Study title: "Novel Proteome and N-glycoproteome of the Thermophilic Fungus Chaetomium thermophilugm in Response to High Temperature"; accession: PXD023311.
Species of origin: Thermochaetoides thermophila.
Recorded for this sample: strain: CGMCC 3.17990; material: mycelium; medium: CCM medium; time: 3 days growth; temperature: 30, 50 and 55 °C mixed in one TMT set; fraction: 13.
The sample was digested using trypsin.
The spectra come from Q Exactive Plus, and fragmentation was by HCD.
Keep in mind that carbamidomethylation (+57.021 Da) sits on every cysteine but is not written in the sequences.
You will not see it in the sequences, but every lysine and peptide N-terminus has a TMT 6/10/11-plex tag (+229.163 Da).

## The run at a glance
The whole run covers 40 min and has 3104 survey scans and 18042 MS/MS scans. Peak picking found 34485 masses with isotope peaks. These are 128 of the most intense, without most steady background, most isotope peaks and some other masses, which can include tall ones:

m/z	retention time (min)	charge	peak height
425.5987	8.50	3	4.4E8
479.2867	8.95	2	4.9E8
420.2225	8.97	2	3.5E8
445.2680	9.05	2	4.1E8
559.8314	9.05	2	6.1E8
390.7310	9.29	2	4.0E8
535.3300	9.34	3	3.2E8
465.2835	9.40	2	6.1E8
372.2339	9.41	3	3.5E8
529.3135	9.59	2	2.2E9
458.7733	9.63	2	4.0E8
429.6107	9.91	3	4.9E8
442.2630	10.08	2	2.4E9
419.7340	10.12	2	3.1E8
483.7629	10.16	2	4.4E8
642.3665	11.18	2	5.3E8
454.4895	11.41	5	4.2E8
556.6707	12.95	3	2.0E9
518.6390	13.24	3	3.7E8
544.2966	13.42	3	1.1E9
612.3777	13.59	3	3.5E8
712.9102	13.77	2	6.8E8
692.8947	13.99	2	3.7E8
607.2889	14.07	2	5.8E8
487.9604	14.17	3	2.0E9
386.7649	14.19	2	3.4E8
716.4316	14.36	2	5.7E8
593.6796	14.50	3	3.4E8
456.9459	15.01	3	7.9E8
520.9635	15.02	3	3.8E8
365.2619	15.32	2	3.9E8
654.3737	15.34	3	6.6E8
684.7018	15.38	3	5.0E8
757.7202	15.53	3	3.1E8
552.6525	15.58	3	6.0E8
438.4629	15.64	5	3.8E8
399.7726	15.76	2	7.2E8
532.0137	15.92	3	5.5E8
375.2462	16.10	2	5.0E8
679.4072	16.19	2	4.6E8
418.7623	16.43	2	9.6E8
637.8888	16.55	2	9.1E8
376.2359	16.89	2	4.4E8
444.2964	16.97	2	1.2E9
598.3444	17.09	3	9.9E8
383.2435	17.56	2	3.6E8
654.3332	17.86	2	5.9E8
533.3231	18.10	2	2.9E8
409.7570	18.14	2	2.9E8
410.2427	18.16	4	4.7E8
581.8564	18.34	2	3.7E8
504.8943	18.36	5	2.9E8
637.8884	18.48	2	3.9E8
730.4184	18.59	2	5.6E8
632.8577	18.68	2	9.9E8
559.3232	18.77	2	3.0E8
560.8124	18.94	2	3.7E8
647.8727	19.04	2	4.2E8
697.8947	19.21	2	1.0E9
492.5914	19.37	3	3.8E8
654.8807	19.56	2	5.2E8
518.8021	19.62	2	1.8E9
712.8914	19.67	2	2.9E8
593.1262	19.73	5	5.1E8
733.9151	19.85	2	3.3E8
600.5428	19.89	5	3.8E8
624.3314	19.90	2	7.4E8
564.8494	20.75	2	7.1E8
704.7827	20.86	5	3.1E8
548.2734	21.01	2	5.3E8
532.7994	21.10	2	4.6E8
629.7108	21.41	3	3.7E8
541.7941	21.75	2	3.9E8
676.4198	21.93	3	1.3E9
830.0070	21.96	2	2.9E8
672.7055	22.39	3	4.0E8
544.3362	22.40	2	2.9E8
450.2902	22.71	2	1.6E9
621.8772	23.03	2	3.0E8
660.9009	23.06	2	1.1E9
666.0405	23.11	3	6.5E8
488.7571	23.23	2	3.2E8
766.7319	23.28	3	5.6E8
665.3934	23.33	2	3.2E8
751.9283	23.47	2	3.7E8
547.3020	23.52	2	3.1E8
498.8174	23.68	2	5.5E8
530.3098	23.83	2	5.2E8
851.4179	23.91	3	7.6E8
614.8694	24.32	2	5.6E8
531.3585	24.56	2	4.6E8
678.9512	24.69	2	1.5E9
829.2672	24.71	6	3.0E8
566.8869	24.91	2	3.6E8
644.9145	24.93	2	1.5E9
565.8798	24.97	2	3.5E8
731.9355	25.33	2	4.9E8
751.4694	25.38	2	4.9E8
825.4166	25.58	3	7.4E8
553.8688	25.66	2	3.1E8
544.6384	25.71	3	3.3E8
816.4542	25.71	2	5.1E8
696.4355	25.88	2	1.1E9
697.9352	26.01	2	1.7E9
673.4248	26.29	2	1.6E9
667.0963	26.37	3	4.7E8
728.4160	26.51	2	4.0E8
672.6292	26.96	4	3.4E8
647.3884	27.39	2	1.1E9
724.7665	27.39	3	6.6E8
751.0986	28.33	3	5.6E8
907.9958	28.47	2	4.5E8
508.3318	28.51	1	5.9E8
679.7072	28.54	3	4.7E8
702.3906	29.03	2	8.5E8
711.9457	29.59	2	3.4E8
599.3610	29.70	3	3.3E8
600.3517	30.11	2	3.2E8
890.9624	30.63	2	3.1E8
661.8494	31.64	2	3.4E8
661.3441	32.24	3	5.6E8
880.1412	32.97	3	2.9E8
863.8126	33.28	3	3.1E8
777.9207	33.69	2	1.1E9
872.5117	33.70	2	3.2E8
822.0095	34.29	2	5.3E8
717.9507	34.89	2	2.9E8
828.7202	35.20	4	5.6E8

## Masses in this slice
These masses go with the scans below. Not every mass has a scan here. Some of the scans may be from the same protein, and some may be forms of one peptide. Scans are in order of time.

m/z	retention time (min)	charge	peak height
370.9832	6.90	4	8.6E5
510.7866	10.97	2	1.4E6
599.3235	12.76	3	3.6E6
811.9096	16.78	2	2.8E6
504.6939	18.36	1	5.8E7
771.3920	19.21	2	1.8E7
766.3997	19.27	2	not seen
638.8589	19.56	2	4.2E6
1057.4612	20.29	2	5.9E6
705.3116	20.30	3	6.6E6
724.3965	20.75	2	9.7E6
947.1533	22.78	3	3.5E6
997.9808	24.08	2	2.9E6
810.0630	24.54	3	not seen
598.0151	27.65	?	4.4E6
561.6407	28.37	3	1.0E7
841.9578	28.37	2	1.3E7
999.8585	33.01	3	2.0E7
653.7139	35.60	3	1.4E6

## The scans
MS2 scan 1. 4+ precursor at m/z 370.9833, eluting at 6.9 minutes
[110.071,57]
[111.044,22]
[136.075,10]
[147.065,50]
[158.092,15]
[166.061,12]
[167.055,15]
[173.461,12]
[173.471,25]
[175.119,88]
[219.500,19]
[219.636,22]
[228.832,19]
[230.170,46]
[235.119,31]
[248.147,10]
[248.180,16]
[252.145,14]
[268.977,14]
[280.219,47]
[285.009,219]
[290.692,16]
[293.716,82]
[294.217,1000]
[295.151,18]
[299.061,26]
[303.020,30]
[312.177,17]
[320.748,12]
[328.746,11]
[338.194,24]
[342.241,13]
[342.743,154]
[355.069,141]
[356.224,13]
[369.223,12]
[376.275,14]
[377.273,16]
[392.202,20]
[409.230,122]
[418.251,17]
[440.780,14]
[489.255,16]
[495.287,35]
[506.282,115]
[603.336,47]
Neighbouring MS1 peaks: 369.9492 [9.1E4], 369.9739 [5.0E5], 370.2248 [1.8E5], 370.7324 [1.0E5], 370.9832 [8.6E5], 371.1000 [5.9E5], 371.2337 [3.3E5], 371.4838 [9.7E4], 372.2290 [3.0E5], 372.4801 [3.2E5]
Annotation: [(110.071, "Imm-H"), (158.092, "y_1-NH3"), (175.119, "y_1"), (230.170, "intact tag"), (235.119, "PH internal"), (294.217, "b_1 2+"), (295.151, "y_2-NH3"), (312.177, "y_2"), (342.743, "b_2 2+"), (392.202, "y_3-NH3"), (409.230, "y_3"), (489.255, "y_4-NH3"), (506.282, "y_4"), (603.336, "y_5")]
Potential peptides:
1. KPPPPPPHR (confidence 0.99)

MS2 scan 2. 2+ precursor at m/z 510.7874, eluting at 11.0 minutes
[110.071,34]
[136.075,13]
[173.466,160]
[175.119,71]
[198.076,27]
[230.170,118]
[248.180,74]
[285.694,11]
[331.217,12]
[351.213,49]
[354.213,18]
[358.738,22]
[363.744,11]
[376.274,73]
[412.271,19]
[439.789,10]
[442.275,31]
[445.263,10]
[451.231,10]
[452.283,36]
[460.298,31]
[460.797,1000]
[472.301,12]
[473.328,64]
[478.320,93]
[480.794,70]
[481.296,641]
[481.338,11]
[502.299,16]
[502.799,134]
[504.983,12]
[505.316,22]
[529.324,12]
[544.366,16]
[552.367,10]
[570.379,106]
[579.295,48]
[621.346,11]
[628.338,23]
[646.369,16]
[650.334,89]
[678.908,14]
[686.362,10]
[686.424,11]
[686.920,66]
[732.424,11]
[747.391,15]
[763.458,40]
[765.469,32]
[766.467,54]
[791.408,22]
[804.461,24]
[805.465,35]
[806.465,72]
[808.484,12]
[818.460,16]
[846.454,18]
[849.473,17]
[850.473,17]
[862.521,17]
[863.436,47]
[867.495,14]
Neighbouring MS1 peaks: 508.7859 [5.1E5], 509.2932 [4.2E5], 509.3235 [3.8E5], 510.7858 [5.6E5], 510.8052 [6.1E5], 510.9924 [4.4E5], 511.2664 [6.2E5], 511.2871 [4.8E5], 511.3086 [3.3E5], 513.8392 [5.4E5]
Annotation: [(136.075, "Imm-Y"), (175.119, "y_1"), (230.170, "intact tag"), (354.213, "y_3-NH3"), (442.275, "y_4"), (579.295, "b_3"), (628.338, "y_6"), (650.334, "b_4"), (747.391, "b_5"), (818.460, "a_6"), (846.454, "b_6")]
Potential peptides:
1. YGEAPVR (confidence 0.75)

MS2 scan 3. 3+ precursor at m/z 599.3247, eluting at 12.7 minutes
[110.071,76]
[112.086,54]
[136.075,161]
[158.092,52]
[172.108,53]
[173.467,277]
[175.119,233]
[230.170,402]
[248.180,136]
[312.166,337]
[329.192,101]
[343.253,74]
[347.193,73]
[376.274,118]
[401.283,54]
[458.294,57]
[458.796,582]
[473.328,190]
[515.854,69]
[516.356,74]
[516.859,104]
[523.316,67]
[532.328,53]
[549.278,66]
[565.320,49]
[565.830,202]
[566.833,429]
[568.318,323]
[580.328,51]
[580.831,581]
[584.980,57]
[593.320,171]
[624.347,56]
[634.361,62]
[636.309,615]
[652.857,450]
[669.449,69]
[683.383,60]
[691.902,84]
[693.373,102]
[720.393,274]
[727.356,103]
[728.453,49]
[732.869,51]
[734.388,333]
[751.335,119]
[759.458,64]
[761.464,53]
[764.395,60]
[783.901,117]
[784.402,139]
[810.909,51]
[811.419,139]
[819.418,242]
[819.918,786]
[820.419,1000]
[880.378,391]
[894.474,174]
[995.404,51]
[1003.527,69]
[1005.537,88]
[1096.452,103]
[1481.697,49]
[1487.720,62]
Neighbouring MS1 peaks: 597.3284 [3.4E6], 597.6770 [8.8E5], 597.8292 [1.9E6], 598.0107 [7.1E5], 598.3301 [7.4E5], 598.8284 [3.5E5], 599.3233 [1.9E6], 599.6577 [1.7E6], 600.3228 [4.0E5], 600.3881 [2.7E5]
Annotation: [(112.086, "Imm-R-NH3"), (136.075, "Imm-Y"), (158.092, "y_1-NH3"), (175.119, "y_1"), (230.170, "intact tag"), (312.166, "y_3-NH3"), (329.192, "y_3"), (343.253, "b_1"), (401.283, "b_3 2+"), (458.796, "b_4 2+"), (523.316, "b_5 2+"), (549.278, "y_5"), (580.831, "b_6 2+"), (593.320, "prec-H2O 3+"), (624.347, "b_7 2+"), (636.309, "y_6"), (652.857, "b_8 2+"), (727.356, "y_11 2+"), (734.388, "b_9 2+"), (751.335, "y_7"), (811.419, "b_11 2+"), (880.378, "y_8"), (995.404, "y_9"), (1096.452, "y_10")]
Potential peptides:
1. LKTDEDSGYPGR (confidence 0.99)

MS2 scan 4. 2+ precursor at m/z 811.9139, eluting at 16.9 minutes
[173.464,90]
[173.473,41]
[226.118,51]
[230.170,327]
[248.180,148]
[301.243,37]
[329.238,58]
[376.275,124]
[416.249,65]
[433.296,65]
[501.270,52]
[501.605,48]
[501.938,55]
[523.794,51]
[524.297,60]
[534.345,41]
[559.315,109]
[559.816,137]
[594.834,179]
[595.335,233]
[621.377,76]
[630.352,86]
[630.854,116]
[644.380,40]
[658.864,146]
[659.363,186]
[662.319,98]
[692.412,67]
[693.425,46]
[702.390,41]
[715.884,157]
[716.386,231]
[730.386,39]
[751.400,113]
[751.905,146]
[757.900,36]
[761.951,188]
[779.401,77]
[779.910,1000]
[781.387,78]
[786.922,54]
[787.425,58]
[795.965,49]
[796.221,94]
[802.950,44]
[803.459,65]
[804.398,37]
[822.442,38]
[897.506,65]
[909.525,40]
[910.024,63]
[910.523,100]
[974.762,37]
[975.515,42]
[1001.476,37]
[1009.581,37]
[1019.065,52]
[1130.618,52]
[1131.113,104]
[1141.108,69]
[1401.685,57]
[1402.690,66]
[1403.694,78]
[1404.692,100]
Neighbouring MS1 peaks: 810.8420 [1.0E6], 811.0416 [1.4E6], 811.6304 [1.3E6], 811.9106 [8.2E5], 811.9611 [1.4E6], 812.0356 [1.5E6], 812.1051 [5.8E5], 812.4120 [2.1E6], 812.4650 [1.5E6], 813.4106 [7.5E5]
Annotation: [(230.170, "intact tag"), (376.275, "y_1"), (662.319, "b_4"), (779.910, "prec-CH4SO 2+"), (897.506, "y_5-CH4SO")]
Potential peptides:
1. STEDFM(ox)YQK (confidence 0.90)

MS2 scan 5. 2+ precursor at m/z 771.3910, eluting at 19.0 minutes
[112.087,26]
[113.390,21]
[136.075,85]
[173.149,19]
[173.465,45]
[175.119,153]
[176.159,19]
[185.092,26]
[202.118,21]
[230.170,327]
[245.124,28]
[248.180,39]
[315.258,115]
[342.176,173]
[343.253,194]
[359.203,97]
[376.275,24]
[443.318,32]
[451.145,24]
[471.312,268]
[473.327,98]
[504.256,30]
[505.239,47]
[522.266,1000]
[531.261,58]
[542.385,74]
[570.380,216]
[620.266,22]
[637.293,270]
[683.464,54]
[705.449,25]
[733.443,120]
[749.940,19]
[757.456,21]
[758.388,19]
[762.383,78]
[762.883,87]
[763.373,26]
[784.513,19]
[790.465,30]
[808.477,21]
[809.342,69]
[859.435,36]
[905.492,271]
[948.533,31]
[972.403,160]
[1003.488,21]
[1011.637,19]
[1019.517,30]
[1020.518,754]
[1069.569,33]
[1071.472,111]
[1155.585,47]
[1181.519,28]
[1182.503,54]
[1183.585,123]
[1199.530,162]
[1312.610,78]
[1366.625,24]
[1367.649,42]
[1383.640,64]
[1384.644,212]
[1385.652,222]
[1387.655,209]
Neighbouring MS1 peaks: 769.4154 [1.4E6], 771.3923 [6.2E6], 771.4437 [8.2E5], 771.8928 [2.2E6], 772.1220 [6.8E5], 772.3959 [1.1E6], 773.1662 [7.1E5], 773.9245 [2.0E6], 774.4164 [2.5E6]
Annotation: [(112.087, "Imm-R-NH3"), (136.075, "Imm-Y"), (175.119, "y_1"), (185.092, "PS internal"), (230.170, "intact tag"), (245.124, "y_2-NH3"), (315.258, "a_1"), (342.176, "y_3-NH3"), (343.253, "b_1"), (359.203, "y_3"), (443.318, "a_2"), (451.145, "YGDD internal"), (471.312, "b_2"), (504.256, "y_4-H2O"), (505.239, "y_4-NH3"), (522.266, "y_4"), (542.385, "a_3"), (570.380, "b_3"), (620.266, "y_5-NH3"), (637.293, "y_5"), (705.449, "a_4"), (733.443, "b_4"), (762.383, "prec-H2O 2+"), (762.883, "prec-NH3 2+"), (790.465, "b_5"), (809.342, "y_7"), (905.492, "b_6"), (972.403, "y_8"), (1003.488, "b_7-NH3"), (1020.518, "b_7"), (1071.472, "y_9"), (1155.585, "a_8"), (1181.519, "y_10-H2O"), (1182.503, "y_10-NH3"), (1183.585, "b_8"), (1199.530, "y_10")]
Potential peptides:
1. LQVYGDDYPSR (confidence 0.99)
Likely also present: EGDNLTPLPK [z=2] - y_1 376.275, y_2 473.327, b_3 531.261, y_4 683.464, b_5 758.388, y_5 784.513, b_6 859.435, y_7 1011.637, b_8 1069.569

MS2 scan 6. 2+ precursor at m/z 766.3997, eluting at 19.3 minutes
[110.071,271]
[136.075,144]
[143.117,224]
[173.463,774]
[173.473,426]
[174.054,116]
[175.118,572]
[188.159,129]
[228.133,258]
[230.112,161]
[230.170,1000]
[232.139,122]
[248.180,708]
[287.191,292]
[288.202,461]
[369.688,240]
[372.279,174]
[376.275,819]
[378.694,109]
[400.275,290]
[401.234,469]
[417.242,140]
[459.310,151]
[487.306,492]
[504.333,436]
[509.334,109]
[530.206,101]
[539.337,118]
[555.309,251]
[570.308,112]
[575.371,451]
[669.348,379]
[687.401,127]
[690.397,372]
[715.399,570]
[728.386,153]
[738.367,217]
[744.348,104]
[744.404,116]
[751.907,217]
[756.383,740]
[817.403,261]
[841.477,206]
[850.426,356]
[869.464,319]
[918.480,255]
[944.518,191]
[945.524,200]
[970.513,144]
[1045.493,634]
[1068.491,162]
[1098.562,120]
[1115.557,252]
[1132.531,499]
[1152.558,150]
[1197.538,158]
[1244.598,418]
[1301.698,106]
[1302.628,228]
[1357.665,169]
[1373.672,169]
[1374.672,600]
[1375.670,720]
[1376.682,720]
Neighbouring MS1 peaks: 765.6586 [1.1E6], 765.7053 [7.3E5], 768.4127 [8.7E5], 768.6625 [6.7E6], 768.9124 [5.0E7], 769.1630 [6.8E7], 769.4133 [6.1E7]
Annotation: [(175.118, "y_1"), (230.170, "intact tag"), (287.191, "b_1"), (288.202, "y_2"), (372.279, "a_2"), (400.275, "b_2"), (417.242, "y_3"), (459.310, "a_3"), (487.306, "b_3"), (530.206, "PSSEE internal"), (687.401, "a_5"), (715.399, "b_5"), (817.403, "y_7"), (1045.493, "y_9"), (1115.557, "b_9"), (1132.531, "y_10"), (1244.598, "b_10")]
Potential peptides:
1. GLSPMPSSEELR (confidence 0.99)

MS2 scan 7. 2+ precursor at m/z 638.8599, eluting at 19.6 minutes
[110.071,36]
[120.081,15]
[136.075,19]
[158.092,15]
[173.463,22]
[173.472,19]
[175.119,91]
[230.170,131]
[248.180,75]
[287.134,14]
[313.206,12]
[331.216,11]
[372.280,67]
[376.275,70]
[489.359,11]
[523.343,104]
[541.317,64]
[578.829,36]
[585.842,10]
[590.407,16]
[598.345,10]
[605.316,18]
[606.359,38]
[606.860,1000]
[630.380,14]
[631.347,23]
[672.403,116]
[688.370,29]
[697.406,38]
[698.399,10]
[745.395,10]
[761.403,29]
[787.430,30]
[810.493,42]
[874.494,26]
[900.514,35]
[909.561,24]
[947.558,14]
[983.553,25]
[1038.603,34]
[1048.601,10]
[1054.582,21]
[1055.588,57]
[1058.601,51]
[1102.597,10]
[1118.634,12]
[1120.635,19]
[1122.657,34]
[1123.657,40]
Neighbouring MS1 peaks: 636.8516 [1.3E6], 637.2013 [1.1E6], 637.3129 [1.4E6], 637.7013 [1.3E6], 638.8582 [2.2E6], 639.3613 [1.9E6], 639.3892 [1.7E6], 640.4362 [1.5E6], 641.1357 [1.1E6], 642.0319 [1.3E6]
Annotation: [(158.092, "y_1-NH3"), (175.119, "y_1"), (230.170, "intact tag"), (287.134, "y_2-NH3"), (541.317, "b_3-CH4SO"), (605.316, "b_3"), (606.860, "prec-CH4SO 2+"), (672.403, "y_6"), (697.406, "b_5-CH4SO"), (761.403, "b_5"), (787.430, "y_7"), (810.493, "b_6-CH4SO"), (874.494, "b_6"), (900.514, "y_8"), (909.561, "b_7-CH4SO"), (1038.603, "b_8-CH4SO"), (1102.597, "b_8")]
Potential peptides:
1. M(ox)IN(deam)GVLVER (confidence 0.85)

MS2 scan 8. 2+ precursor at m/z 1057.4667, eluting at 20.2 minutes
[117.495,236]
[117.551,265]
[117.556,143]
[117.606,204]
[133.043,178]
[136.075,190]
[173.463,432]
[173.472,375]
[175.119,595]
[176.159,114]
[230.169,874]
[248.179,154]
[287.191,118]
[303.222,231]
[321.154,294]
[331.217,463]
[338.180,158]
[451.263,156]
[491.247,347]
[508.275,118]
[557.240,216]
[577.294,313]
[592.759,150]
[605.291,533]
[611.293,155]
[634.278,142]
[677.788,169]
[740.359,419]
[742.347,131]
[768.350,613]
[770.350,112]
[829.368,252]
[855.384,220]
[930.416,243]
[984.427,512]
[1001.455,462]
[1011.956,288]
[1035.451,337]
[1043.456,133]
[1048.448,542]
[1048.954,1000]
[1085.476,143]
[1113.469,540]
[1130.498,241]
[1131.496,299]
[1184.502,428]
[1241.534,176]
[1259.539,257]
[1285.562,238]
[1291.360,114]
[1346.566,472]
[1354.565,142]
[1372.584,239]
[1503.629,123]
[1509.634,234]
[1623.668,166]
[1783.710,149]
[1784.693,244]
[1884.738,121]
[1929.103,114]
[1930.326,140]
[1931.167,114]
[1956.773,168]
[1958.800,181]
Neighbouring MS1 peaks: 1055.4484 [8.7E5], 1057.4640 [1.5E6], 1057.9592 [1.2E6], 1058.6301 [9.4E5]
Annotation: [(133.043, "Imm-C(cam)"), (136.075, "Imm-Y"), (175.119, "y_1"), (230.169, "intact tag"), (303.222, "a_1"), (321.154, "y_2-NH3"), (331.217, "b_1"), (338.180, "y_2"), (451.263, "y_3"), (491.247, "b_2"), (557.240, "y_9-NH3 2+"), (577.294, "a_3"), (605.291, "b_3"), (611.293, "y_4"), (740.359, "a_4"), (742.347, "y_5"), (768.350, "b_4"), (829.368, "y_6"), (855.384, "b_5"), (930.416, "y_7"), (984.427, "b_6"), (1001.455, "y_8"), (1048.448, "prec-H2O 2+"), (1048.954, "prec-NH3 2+"), (1085.476, "a_7"), (1113.469, "b_7"), (1130.498, "y_9"), (1131.496, "y_9 isotope"), (1184.502, "b_8"), (1241.534, "y_10-H2O"), (1259.539, "y_10"), (1285.562, "b_9"), (1346.566, "y_11"), (1354.565, "b_10-H2O"), (1372.584, "b_10"), (1503.629, "b_11"), (1509.634, "y_12"), (1623.668, "y_13"), (1783.710, "y_14")]
Potential peptides:
1. TCNYSEEATSMCIYR (confidence 0.90)

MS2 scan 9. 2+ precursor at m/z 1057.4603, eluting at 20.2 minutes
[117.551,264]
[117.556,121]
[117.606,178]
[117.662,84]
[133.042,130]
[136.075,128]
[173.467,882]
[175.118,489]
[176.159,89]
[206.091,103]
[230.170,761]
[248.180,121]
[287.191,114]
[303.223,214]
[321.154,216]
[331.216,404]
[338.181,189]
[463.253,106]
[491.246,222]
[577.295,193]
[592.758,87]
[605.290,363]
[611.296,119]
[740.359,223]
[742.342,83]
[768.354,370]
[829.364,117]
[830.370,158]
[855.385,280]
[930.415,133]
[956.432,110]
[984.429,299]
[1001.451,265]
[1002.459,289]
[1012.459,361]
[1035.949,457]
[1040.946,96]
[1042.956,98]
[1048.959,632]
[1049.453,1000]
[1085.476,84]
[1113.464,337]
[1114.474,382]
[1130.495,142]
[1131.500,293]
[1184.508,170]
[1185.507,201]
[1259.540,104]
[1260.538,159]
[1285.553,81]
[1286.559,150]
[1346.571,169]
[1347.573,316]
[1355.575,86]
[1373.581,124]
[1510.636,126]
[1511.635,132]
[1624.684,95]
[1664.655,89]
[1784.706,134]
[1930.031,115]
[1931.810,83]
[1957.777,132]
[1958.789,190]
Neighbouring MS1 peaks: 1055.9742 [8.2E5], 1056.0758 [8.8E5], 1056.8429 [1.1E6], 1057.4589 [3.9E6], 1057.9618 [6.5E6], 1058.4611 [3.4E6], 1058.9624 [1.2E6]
Same precursor as scan 8 and at about the same time. Recurring here: scan 8's y_4, y_5, y_6, y_7, y_8, y_9, y_10 and y_11.
Annotation: [(133.042, "Imm-C(cam)"), (136.075, "Imm-Y"), (175.118, "y_1"), (230.170, "intact tag"), (303.223, "a_1"), (321.154, "y_2-NH3"), (331.216, "b_1"), (338.181, "y_2"), (463.253, "a_2"), (491.246, "b_2"), (577.295, "a_3"), (605.290, "b_3"), (611.296, "y_4"), (740.359, "a_4"), (742.342, "y_5"), (768.354, "b_4"), (829.364, "y_6"), (855.385, "b_5"), (930.415, "y_7"), (956.432, "a_6"), (984.429, "b_6"), (1001.451, "y_8"), (1002.459, "y_8 isotope"), (1048.959, "prec-NH3 2+"), (1049.453, "prec-NH3 2+ isotope"), (1085.476, "a_7"), (1113.464, "b_7"), (1114.474, "b_7 isotope"), (1130.495, "y_9"), (1184.508, "b_8"), (1185.507, "b_8 isotope"), (1259.540, "y_10"), (1260.538, "y_10 isotope"), (1285.553, "b_9"), (1346.571, "y_11"), (1355.575, "b_10-NH3")]
Potential peptides:
1. TCNYSEEATSMCIYR (confidence 0.99)

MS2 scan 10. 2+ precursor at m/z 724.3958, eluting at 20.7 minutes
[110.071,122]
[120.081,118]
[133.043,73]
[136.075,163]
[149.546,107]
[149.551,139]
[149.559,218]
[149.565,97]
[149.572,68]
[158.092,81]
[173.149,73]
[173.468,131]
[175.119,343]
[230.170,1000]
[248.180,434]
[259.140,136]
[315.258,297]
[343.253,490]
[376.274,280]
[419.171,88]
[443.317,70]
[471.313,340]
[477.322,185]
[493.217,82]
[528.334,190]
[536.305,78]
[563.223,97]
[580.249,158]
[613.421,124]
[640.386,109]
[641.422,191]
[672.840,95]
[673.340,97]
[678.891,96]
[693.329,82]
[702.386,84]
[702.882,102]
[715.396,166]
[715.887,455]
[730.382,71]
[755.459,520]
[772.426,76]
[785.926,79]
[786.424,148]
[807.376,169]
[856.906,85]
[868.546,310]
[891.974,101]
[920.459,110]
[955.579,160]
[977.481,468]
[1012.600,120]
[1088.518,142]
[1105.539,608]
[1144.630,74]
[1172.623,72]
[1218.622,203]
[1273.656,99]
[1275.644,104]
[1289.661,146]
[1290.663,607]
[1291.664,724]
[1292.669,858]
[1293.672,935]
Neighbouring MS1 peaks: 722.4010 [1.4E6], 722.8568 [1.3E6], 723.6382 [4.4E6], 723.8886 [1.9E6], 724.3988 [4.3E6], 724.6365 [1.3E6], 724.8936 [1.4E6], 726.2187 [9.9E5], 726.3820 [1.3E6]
Annotation: [(133.043, "Imm-C(cam)"), (158.092, "y_1-NH3"), (175.119, "y_1"), (230.170, "intact tag"), (259.140, "y_2-NH3"), (315.258, "a_1"), (343.253, "b_1"), (419.171, "y_3-NH3"), (443.317, "a_2"), (471.313, "b_2"), (493.217, "y_4"), (528.334, "b_3"), (563.223, "y_5-NH3"), (580.249, "y_5"), (613.421, "a_4"), (641.422, "b_4"), (693.329, "y_6"), (715.396, "prec-H2O 2+"), (715.887, "prec-NH3 2+"), (755.459, "b_5"), (807.376, "y_7"), (868.546, "b_6"), (920.459, "y_8"), (955.579, "b_7"), (977.481, "y_9"), (1012.600, "b_8"), (1088.518, "y_10-NH3"), (1105.539, "y_10"), (1144.630, "a_9"), (1172.623, "b_9")]
Potential peptides:
1. LQGLNISGCTR (confidence 0.99)

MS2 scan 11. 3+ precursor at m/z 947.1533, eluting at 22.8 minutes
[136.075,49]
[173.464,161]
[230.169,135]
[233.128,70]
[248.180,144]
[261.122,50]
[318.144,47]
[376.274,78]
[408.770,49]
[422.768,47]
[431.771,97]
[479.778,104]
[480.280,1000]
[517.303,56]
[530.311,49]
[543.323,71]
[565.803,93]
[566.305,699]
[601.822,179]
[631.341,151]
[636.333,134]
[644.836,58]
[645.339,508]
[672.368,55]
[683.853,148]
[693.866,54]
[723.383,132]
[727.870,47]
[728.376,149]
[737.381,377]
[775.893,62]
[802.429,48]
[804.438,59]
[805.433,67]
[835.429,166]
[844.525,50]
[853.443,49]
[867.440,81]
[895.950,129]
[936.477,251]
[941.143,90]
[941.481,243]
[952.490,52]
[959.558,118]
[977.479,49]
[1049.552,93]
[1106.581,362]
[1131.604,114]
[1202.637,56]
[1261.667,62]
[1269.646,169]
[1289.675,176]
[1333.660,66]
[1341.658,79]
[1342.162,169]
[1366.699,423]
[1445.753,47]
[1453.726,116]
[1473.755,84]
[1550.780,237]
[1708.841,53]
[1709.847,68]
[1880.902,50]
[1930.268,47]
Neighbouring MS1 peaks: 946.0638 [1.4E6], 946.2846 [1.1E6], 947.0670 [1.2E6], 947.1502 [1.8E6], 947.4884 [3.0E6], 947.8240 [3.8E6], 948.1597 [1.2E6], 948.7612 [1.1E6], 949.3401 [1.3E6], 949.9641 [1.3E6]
Annotation: [(136.075, "Imm-Y"), (230.169, "intact tag"), (233.128, "PY-CO internal"), (261.122, "PY internal"), (318.144, "PYG internal"), (422.768, "b_3 2+"), (480.280, "b_4 2+"), (543.323, "y_5"), (566.305, "b_6 2+"), (601.822, "b_7 2+"), (636.333, "b_8-H2O 2+"), (645.339, "b_8 2+"), (672.368, "y_6"), (683.853, "y_12 2+"), (693.866, "b_9 2+"), (728.376, "b_10-H2O 2+"), (737.381, "b_10 2+"), (775.893, "y_14 2+"), (835.429, "y_7"), (844.525, "b_3"), (867.440, "b_12 2+"), (895.950, "b_13 2+"), (936.477, "y_8"), (941.143, "prec-H2O 3+"), (941.481, "prec-NH3 3+"), (952.490, "b_14 2+"), (959.558, "b_4"), (1049.552, "y_9"), (1106.581, "y_10"), (1131.604, "b_6"), (1202.637, "b_7"), (1269.646, "y_11"), (1289.675, "b_8"), (1366.699, "y_12"), (1445.753, "a_10"), (1453.726, "y_13"), (1473.755, "b_10"), (1550.780, "y_14"), (1708.841, "y_16"), (1709.847, "y_16 isotope"), (1880.902, "y_18")]
Potential peptides:
1. EKQN(deam)GDASPSPYGLTYEITGPR (confidence 0.99)

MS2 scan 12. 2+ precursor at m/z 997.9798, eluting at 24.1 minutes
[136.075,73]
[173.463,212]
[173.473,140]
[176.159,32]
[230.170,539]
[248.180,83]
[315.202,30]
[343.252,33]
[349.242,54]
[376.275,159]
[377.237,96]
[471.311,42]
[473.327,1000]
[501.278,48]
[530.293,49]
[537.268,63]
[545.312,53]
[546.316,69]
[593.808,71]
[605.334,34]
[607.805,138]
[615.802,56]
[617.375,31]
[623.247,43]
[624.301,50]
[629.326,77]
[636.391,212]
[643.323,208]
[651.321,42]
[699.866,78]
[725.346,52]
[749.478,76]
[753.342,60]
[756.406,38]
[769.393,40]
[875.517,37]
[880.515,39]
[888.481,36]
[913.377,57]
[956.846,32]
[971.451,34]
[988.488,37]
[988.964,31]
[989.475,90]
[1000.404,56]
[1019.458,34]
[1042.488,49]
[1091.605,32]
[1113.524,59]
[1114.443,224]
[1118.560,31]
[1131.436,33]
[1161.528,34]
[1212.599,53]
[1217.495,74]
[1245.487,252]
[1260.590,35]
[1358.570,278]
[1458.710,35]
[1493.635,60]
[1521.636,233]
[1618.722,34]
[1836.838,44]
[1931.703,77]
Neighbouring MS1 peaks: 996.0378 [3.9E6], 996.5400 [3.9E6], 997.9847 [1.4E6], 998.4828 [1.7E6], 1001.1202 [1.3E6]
Annotation: [(136.075, "Imm-Y"), (230.170, "intact tag"), (349.242, "a_1"), (376.275, "y_1"), (377.237, "b_1"), (473.327, "y_2"), (537.268, "b_2"), (624.301, "b_3"), (636.391, "y_3"), (725.346, "a_4"), (749.478, "y_4"), (753.342, "b_4"), (880.515, "y_5"), (913.377, "b_5"), (988.964, "prec-NH3 2+"), (1000.404, "b_6"), (1114.443, "b_7"), (1217.495, "a_8"), (1245.487, "b_8"), (1358.570, "b_9"), (1493.635, "a_10"), (1521.636, "b_10")]
Potential peptides:
1. FCSECSNMLYPK isolated at M+1 (confidence 0.99)

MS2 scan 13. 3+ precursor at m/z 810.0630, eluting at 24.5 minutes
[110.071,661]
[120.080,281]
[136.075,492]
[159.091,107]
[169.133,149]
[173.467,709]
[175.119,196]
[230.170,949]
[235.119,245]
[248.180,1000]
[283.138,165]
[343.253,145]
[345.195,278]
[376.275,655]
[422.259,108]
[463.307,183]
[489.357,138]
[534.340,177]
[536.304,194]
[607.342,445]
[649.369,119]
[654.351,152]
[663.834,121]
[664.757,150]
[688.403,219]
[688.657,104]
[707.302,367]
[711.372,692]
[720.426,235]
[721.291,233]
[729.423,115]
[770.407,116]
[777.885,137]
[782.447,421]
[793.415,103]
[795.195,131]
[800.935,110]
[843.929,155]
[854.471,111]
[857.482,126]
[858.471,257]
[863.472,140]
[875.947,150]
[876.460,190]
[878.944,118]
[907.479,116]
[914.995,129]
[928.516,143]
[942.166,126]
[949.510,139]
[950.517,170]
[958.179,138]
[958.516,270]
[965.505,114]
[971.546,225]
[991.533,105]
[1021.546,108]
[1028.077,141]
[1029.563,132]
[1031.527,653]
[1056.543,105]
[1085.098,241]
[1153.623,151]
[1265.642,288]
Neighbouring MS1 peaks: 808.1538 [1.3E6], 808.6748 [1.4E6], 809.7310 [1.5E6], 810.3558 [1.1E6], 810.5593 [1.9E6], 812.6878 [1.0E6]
Annotation: nothing assigned
Potential peptides: unknown

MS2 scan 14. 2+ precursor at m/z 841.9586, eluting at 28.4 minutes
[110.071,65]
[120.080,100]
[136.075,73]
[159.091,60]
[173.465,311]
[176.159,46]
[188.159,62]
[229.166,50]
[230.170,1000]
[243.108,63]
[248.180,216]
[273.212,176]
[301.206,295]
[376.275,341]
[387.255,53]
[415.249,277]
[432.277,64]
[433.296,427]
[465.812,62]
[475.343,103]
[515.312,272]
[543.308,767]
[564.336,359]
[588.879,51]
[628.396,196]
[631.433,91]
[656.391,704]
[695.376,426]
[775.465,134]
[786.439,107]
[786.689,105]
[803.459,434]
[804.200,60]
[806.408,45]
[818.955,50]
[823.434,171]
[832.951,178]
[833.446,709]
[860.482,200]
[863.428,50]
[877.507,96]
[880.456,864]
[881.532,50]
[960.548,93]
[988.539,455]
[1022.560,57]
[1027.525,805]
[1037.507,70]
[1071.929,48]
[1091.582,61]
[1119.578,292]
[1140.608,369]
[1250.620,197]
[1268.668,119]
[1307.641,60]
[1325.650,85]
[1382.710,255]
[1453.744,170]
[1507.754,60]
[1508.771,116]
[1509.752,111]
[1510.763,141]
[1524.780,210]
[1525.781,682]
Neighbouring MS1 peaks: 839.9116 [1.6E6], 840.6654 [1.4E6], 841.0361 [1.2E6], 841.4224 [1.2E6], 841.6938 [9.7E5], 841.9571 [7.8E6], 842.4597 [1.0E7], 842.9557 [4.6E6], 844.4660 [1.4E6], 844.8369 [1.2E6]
Annotation: [(120.080, "Imm-F"), (230.170, "intact tag"), (243.108, "NQ internal"), (273.212, "a_1"), (301.206, "b_1"), (376.275, "y_1"), (387.255, "a_2"), (415.249, "b_2"), (433.296, "y_2"), (515.312, "a_3"), (543.308, "b_3"), (564.336, "y_3"), (628.396, "a_4"), (656.391, "b_4"), (695.376, "y_4"), (775.465, "a_5"), (786.439, "b_5-NH3"), (803.459, "b_5"), (806.408, "y_5-NH3"), (823.434, "y_5"), (832.951, "prec-H2O 2+"), (833.446, "prec-NH3 2+"), (860.482, "b_6"), (863.428, "y_6-NH3"), (880.456, "y_6"), (960.548, "a_7"), (988.539, "b_7"), (1027.525, "y_7"), (1091.582, "a_8"), (1119.578, "b_8"), (1140.608, "y_8"), (1250.620, "b_9"), (1268.668, "y_9"), (1307.641, "b_10"), (1382.710, "y_10")]
Potential peptides:
1. ANQLFGQMMGK (confidence 0.99)

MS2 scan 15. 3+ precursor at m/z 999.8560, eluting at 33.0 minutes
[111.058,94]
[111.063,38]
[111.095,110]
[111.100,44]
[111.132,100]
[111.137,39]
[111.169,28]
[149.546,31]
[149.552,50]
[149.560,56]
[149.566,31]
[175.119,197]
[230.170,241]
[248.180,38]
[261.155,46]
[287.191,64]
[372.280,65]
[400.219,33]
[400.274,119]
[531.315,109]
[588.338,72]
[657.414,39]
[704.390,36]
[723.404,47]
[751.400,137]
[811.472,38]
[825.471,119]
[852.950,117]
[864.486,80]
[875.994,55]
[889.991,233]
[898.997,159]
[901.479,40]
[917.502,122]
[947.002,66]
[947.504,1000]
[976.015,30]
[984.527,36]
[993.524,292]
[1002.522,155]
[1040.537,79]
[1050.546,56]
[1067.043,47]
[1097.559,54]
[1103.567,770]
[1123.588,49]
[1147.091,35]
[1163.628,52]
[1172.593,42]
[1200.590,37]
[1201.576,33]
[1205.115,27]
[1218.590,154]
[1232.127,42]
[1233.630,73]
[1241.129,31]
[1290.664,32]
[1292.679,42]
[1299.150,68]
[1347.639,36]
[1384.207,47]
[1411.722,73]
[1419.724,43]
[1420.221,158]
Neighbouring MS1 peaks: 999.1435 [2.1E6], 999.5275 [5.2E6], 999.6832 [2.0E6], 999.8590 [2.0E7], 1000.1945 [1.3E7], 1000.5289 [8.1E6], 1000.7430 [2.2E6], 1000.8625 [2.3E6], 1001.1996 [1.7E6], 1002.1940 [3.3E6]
Annotation: [(175.119, "y_1"), (230.170, "intact tag"), (287.191, "b_1"), (372.280, "a_2"), (400.219, "y_3-NH3"), (400.274, "b_2"), (531.315, "b_3"), (588.338, "b_4"), (657.414, "GLEK internal"), (704.390, "y_6"), (723.404, "a_5"), (751.400, "b_5"), (825.471, "b_11 2+"), (852.950, "y_14 2+"), (864.486, "b_6"), (889.991, "b_12 2+"), (917.502, "y_9"), (947.504, "b_13 2+"), (976.015, "b_14 2+"), (993.524, "b_7"), (1002.522, "y_17 2+"), (1040.537, "b_15 2+"), (1050.546, "b_8"), (1067.043, "y_18 2+"), (1097.559, "b_17 2+"), (1103.567, "y_11"), (1123.588, "y_19 2+"), (1147.091, "b_18 2+"), (1163.628, "b_9"), (1200.590, "y_12-H2O"), (1201.576, "y_12-NH3"), (1205.115, "y_20 2+"), (1218.590, "y_12"), (1232.127, "b_20-H2O 2+"), (1233.630, "y_21 2+"), (1241.129, "b_20 2+"), (1290.664, "b_21 2+"), (1292.679, "b_10"), (1299.150, "y_22 2+"), (1347.639, "y_13"), (1411.722, "b_23 2+")]
Potential peptides:
1. GLMGYLEGLEKEN(deam)GEGGVSTVLER isolated at M+1 (confidence 0.90)

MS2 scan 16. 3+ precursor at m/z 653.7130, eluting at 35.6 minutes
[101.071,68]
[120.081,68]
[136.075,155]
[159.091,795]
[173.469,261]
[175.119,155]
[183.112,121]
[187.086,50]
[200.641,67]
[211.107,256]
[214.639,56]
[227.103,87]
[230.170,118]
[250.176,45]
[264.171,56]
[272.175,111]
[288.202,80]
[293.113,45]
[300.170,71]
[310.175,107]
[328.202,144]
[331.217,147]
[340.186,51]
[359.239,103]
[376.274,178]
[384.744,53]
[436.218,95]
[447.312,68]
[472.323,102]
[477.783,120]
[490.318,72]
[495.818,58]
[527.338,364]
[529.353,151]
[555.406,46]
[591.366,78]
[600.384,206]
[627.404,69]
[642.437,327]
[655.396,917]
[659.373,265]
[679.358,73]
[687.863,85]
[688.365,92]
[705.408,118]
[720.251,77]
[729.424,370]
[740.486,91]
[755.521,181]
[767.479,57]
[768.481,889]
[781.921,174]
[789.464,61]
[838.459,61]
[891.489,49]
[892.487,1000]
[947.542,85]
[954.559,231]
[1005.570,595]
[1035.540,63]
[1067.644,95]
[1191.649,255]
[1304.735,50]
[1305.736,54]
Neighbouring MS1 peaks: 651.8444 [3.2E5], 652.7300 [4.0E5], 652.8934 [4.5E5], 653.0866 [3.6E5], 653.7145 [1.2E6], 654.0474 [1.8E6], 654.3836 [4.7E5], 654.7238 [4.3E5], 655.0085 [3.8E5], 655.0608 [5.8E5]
Annotation: [(101.071, "Imm-Q"), (136.075, "Imm-Y"), (159.091, "Imm-W"), (175.119, "y_1"), (230.170, "intact tag"), (272.175, "IW-CO internal"), (288.202, "y_2"), (293.113, "YE internal"), (300.170, "IW internal"), (331.217, "b_1"), (359.239, "y_3"), (472.323, "y_4"), (527.338, "b_3"), (600.384, "y_5"), (627.404, "a_4"), (655.396, "b_4"), (729.424, "y_6"), (740.486, "a_5"), (768.481, "b_5"), (892.487, "y_7"), (954.559, "b_6"), (1005.570, "y_8"), (1067.644, "b_7"), (1191.649, "y_9"), (1304.735, "y_10"), (1305.736, "y_10 isotope")]
Potential peptides:
1. TPVQIWLYEQLAIR (confidence 0.99)

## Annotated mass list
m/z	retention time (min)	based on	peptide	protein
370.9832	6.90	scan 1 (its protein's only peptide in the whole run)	KPPPPPPHR	Uncharacterized protein (G0S949) (rests on one peptide)
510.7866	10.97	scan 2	YGEAPVR (uncertain)	Adenylate cyclase (G0SCD7), if the peptide is right
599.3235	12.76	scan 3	LKTDEDSGYPGR	Adenylate cyclase (G0SCD7)
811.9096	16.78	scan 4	STEDFM(ox)YQK	cprA
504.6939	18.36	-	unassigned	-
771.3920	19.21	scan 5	LQVYGDDYPSR	UDP-glucose 4-epimerase (G0S804)
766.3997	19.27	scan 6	GLSPMPSSEELR	Adenylate cyclase (G0SCD7)
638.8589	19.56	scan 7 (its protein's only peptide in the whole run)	M(ox)IN(deam)GVLVER	Prefoldin subunit 2 (G0SBK7) (rests on one peptide)
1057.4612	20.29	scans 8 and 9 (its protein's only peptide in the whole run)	TCNYSEEATSMCIYR	DNA-directed RNA polymerase II subunit RPB9-like zinc ribbon domain-containing protein (G0S3M1) (rests on one peptide)
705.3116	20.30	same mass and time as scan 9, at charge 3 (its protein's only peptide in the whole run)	TCNYSEEATSMCIYR	DNA-directed RNA polymerase II subunit RPB9-like zinc ribbon domain-containing protein (G0S3M1) (rests on one peptide)
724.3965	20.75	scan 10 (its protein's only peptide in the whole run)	LQGLNISGCTR	Uncharacterized protein (G0SH65) (rests on one peptide)
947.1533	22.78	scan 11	EKQN(deam)GDASPSPYGLTYEITGPR	cprA
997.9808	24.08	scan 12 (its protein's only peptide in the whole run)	FCSECSNMLYPK isolated at M+1	DNA-directed RNA polymerase II subunit RPB9-like zinc ribbon domain-containing protein (G0S3M1) (rests on one peptide)
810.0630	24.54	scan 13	unassigned	-
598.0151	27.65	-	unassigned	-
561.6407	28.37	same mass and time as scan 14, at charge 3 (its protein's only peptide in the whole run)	ANQLFGQMMGK	AIM41 (rests on one peptide)
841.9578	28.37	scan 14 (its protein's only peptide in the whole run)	ANQLFGQMMGK	AIM41 (rests on one peptide)
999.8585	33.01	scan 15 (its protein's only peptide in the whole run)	GLMGYLEGLEKEN(deam)GEGGVSTVLER isolated at M+1	Riboflavin synthase (G0SDR7) (rests on one peptide)
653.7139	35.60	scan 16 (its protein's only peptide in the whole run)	TPVQIWLYEQLAIR	Small nuclear ribonucleoprotein E (G0S8J0) (rests on one peptide)

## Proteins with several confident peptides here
- Scans 3 and 6: 2 peptides of Adenylate cyclase (CTHT_0056850, G0SCD7, Chaetomium thermophilum). These scans cover residues 79-90 and 1170-1181 of its 2211 residues. Scan 2 may belong here too.
- Scans 4 and 11: 2 peptides of NADPH--cytochrome P450 reductase (cprA, G0S5R5, Chaetomium thermophilum). These scans cover residues 609-630 and 698-706 of its 806 residues.
- Scans 8, 9 and 12: 2 peptides of DNA-directed RNA polymerase II subunit RPB9-like zinc ribbon domain-containing protein (CTHT_0021750, G0S3M1, Chaetomium thermophilum). These scans cover residues 24-35 and 49-63 of its 231 residues.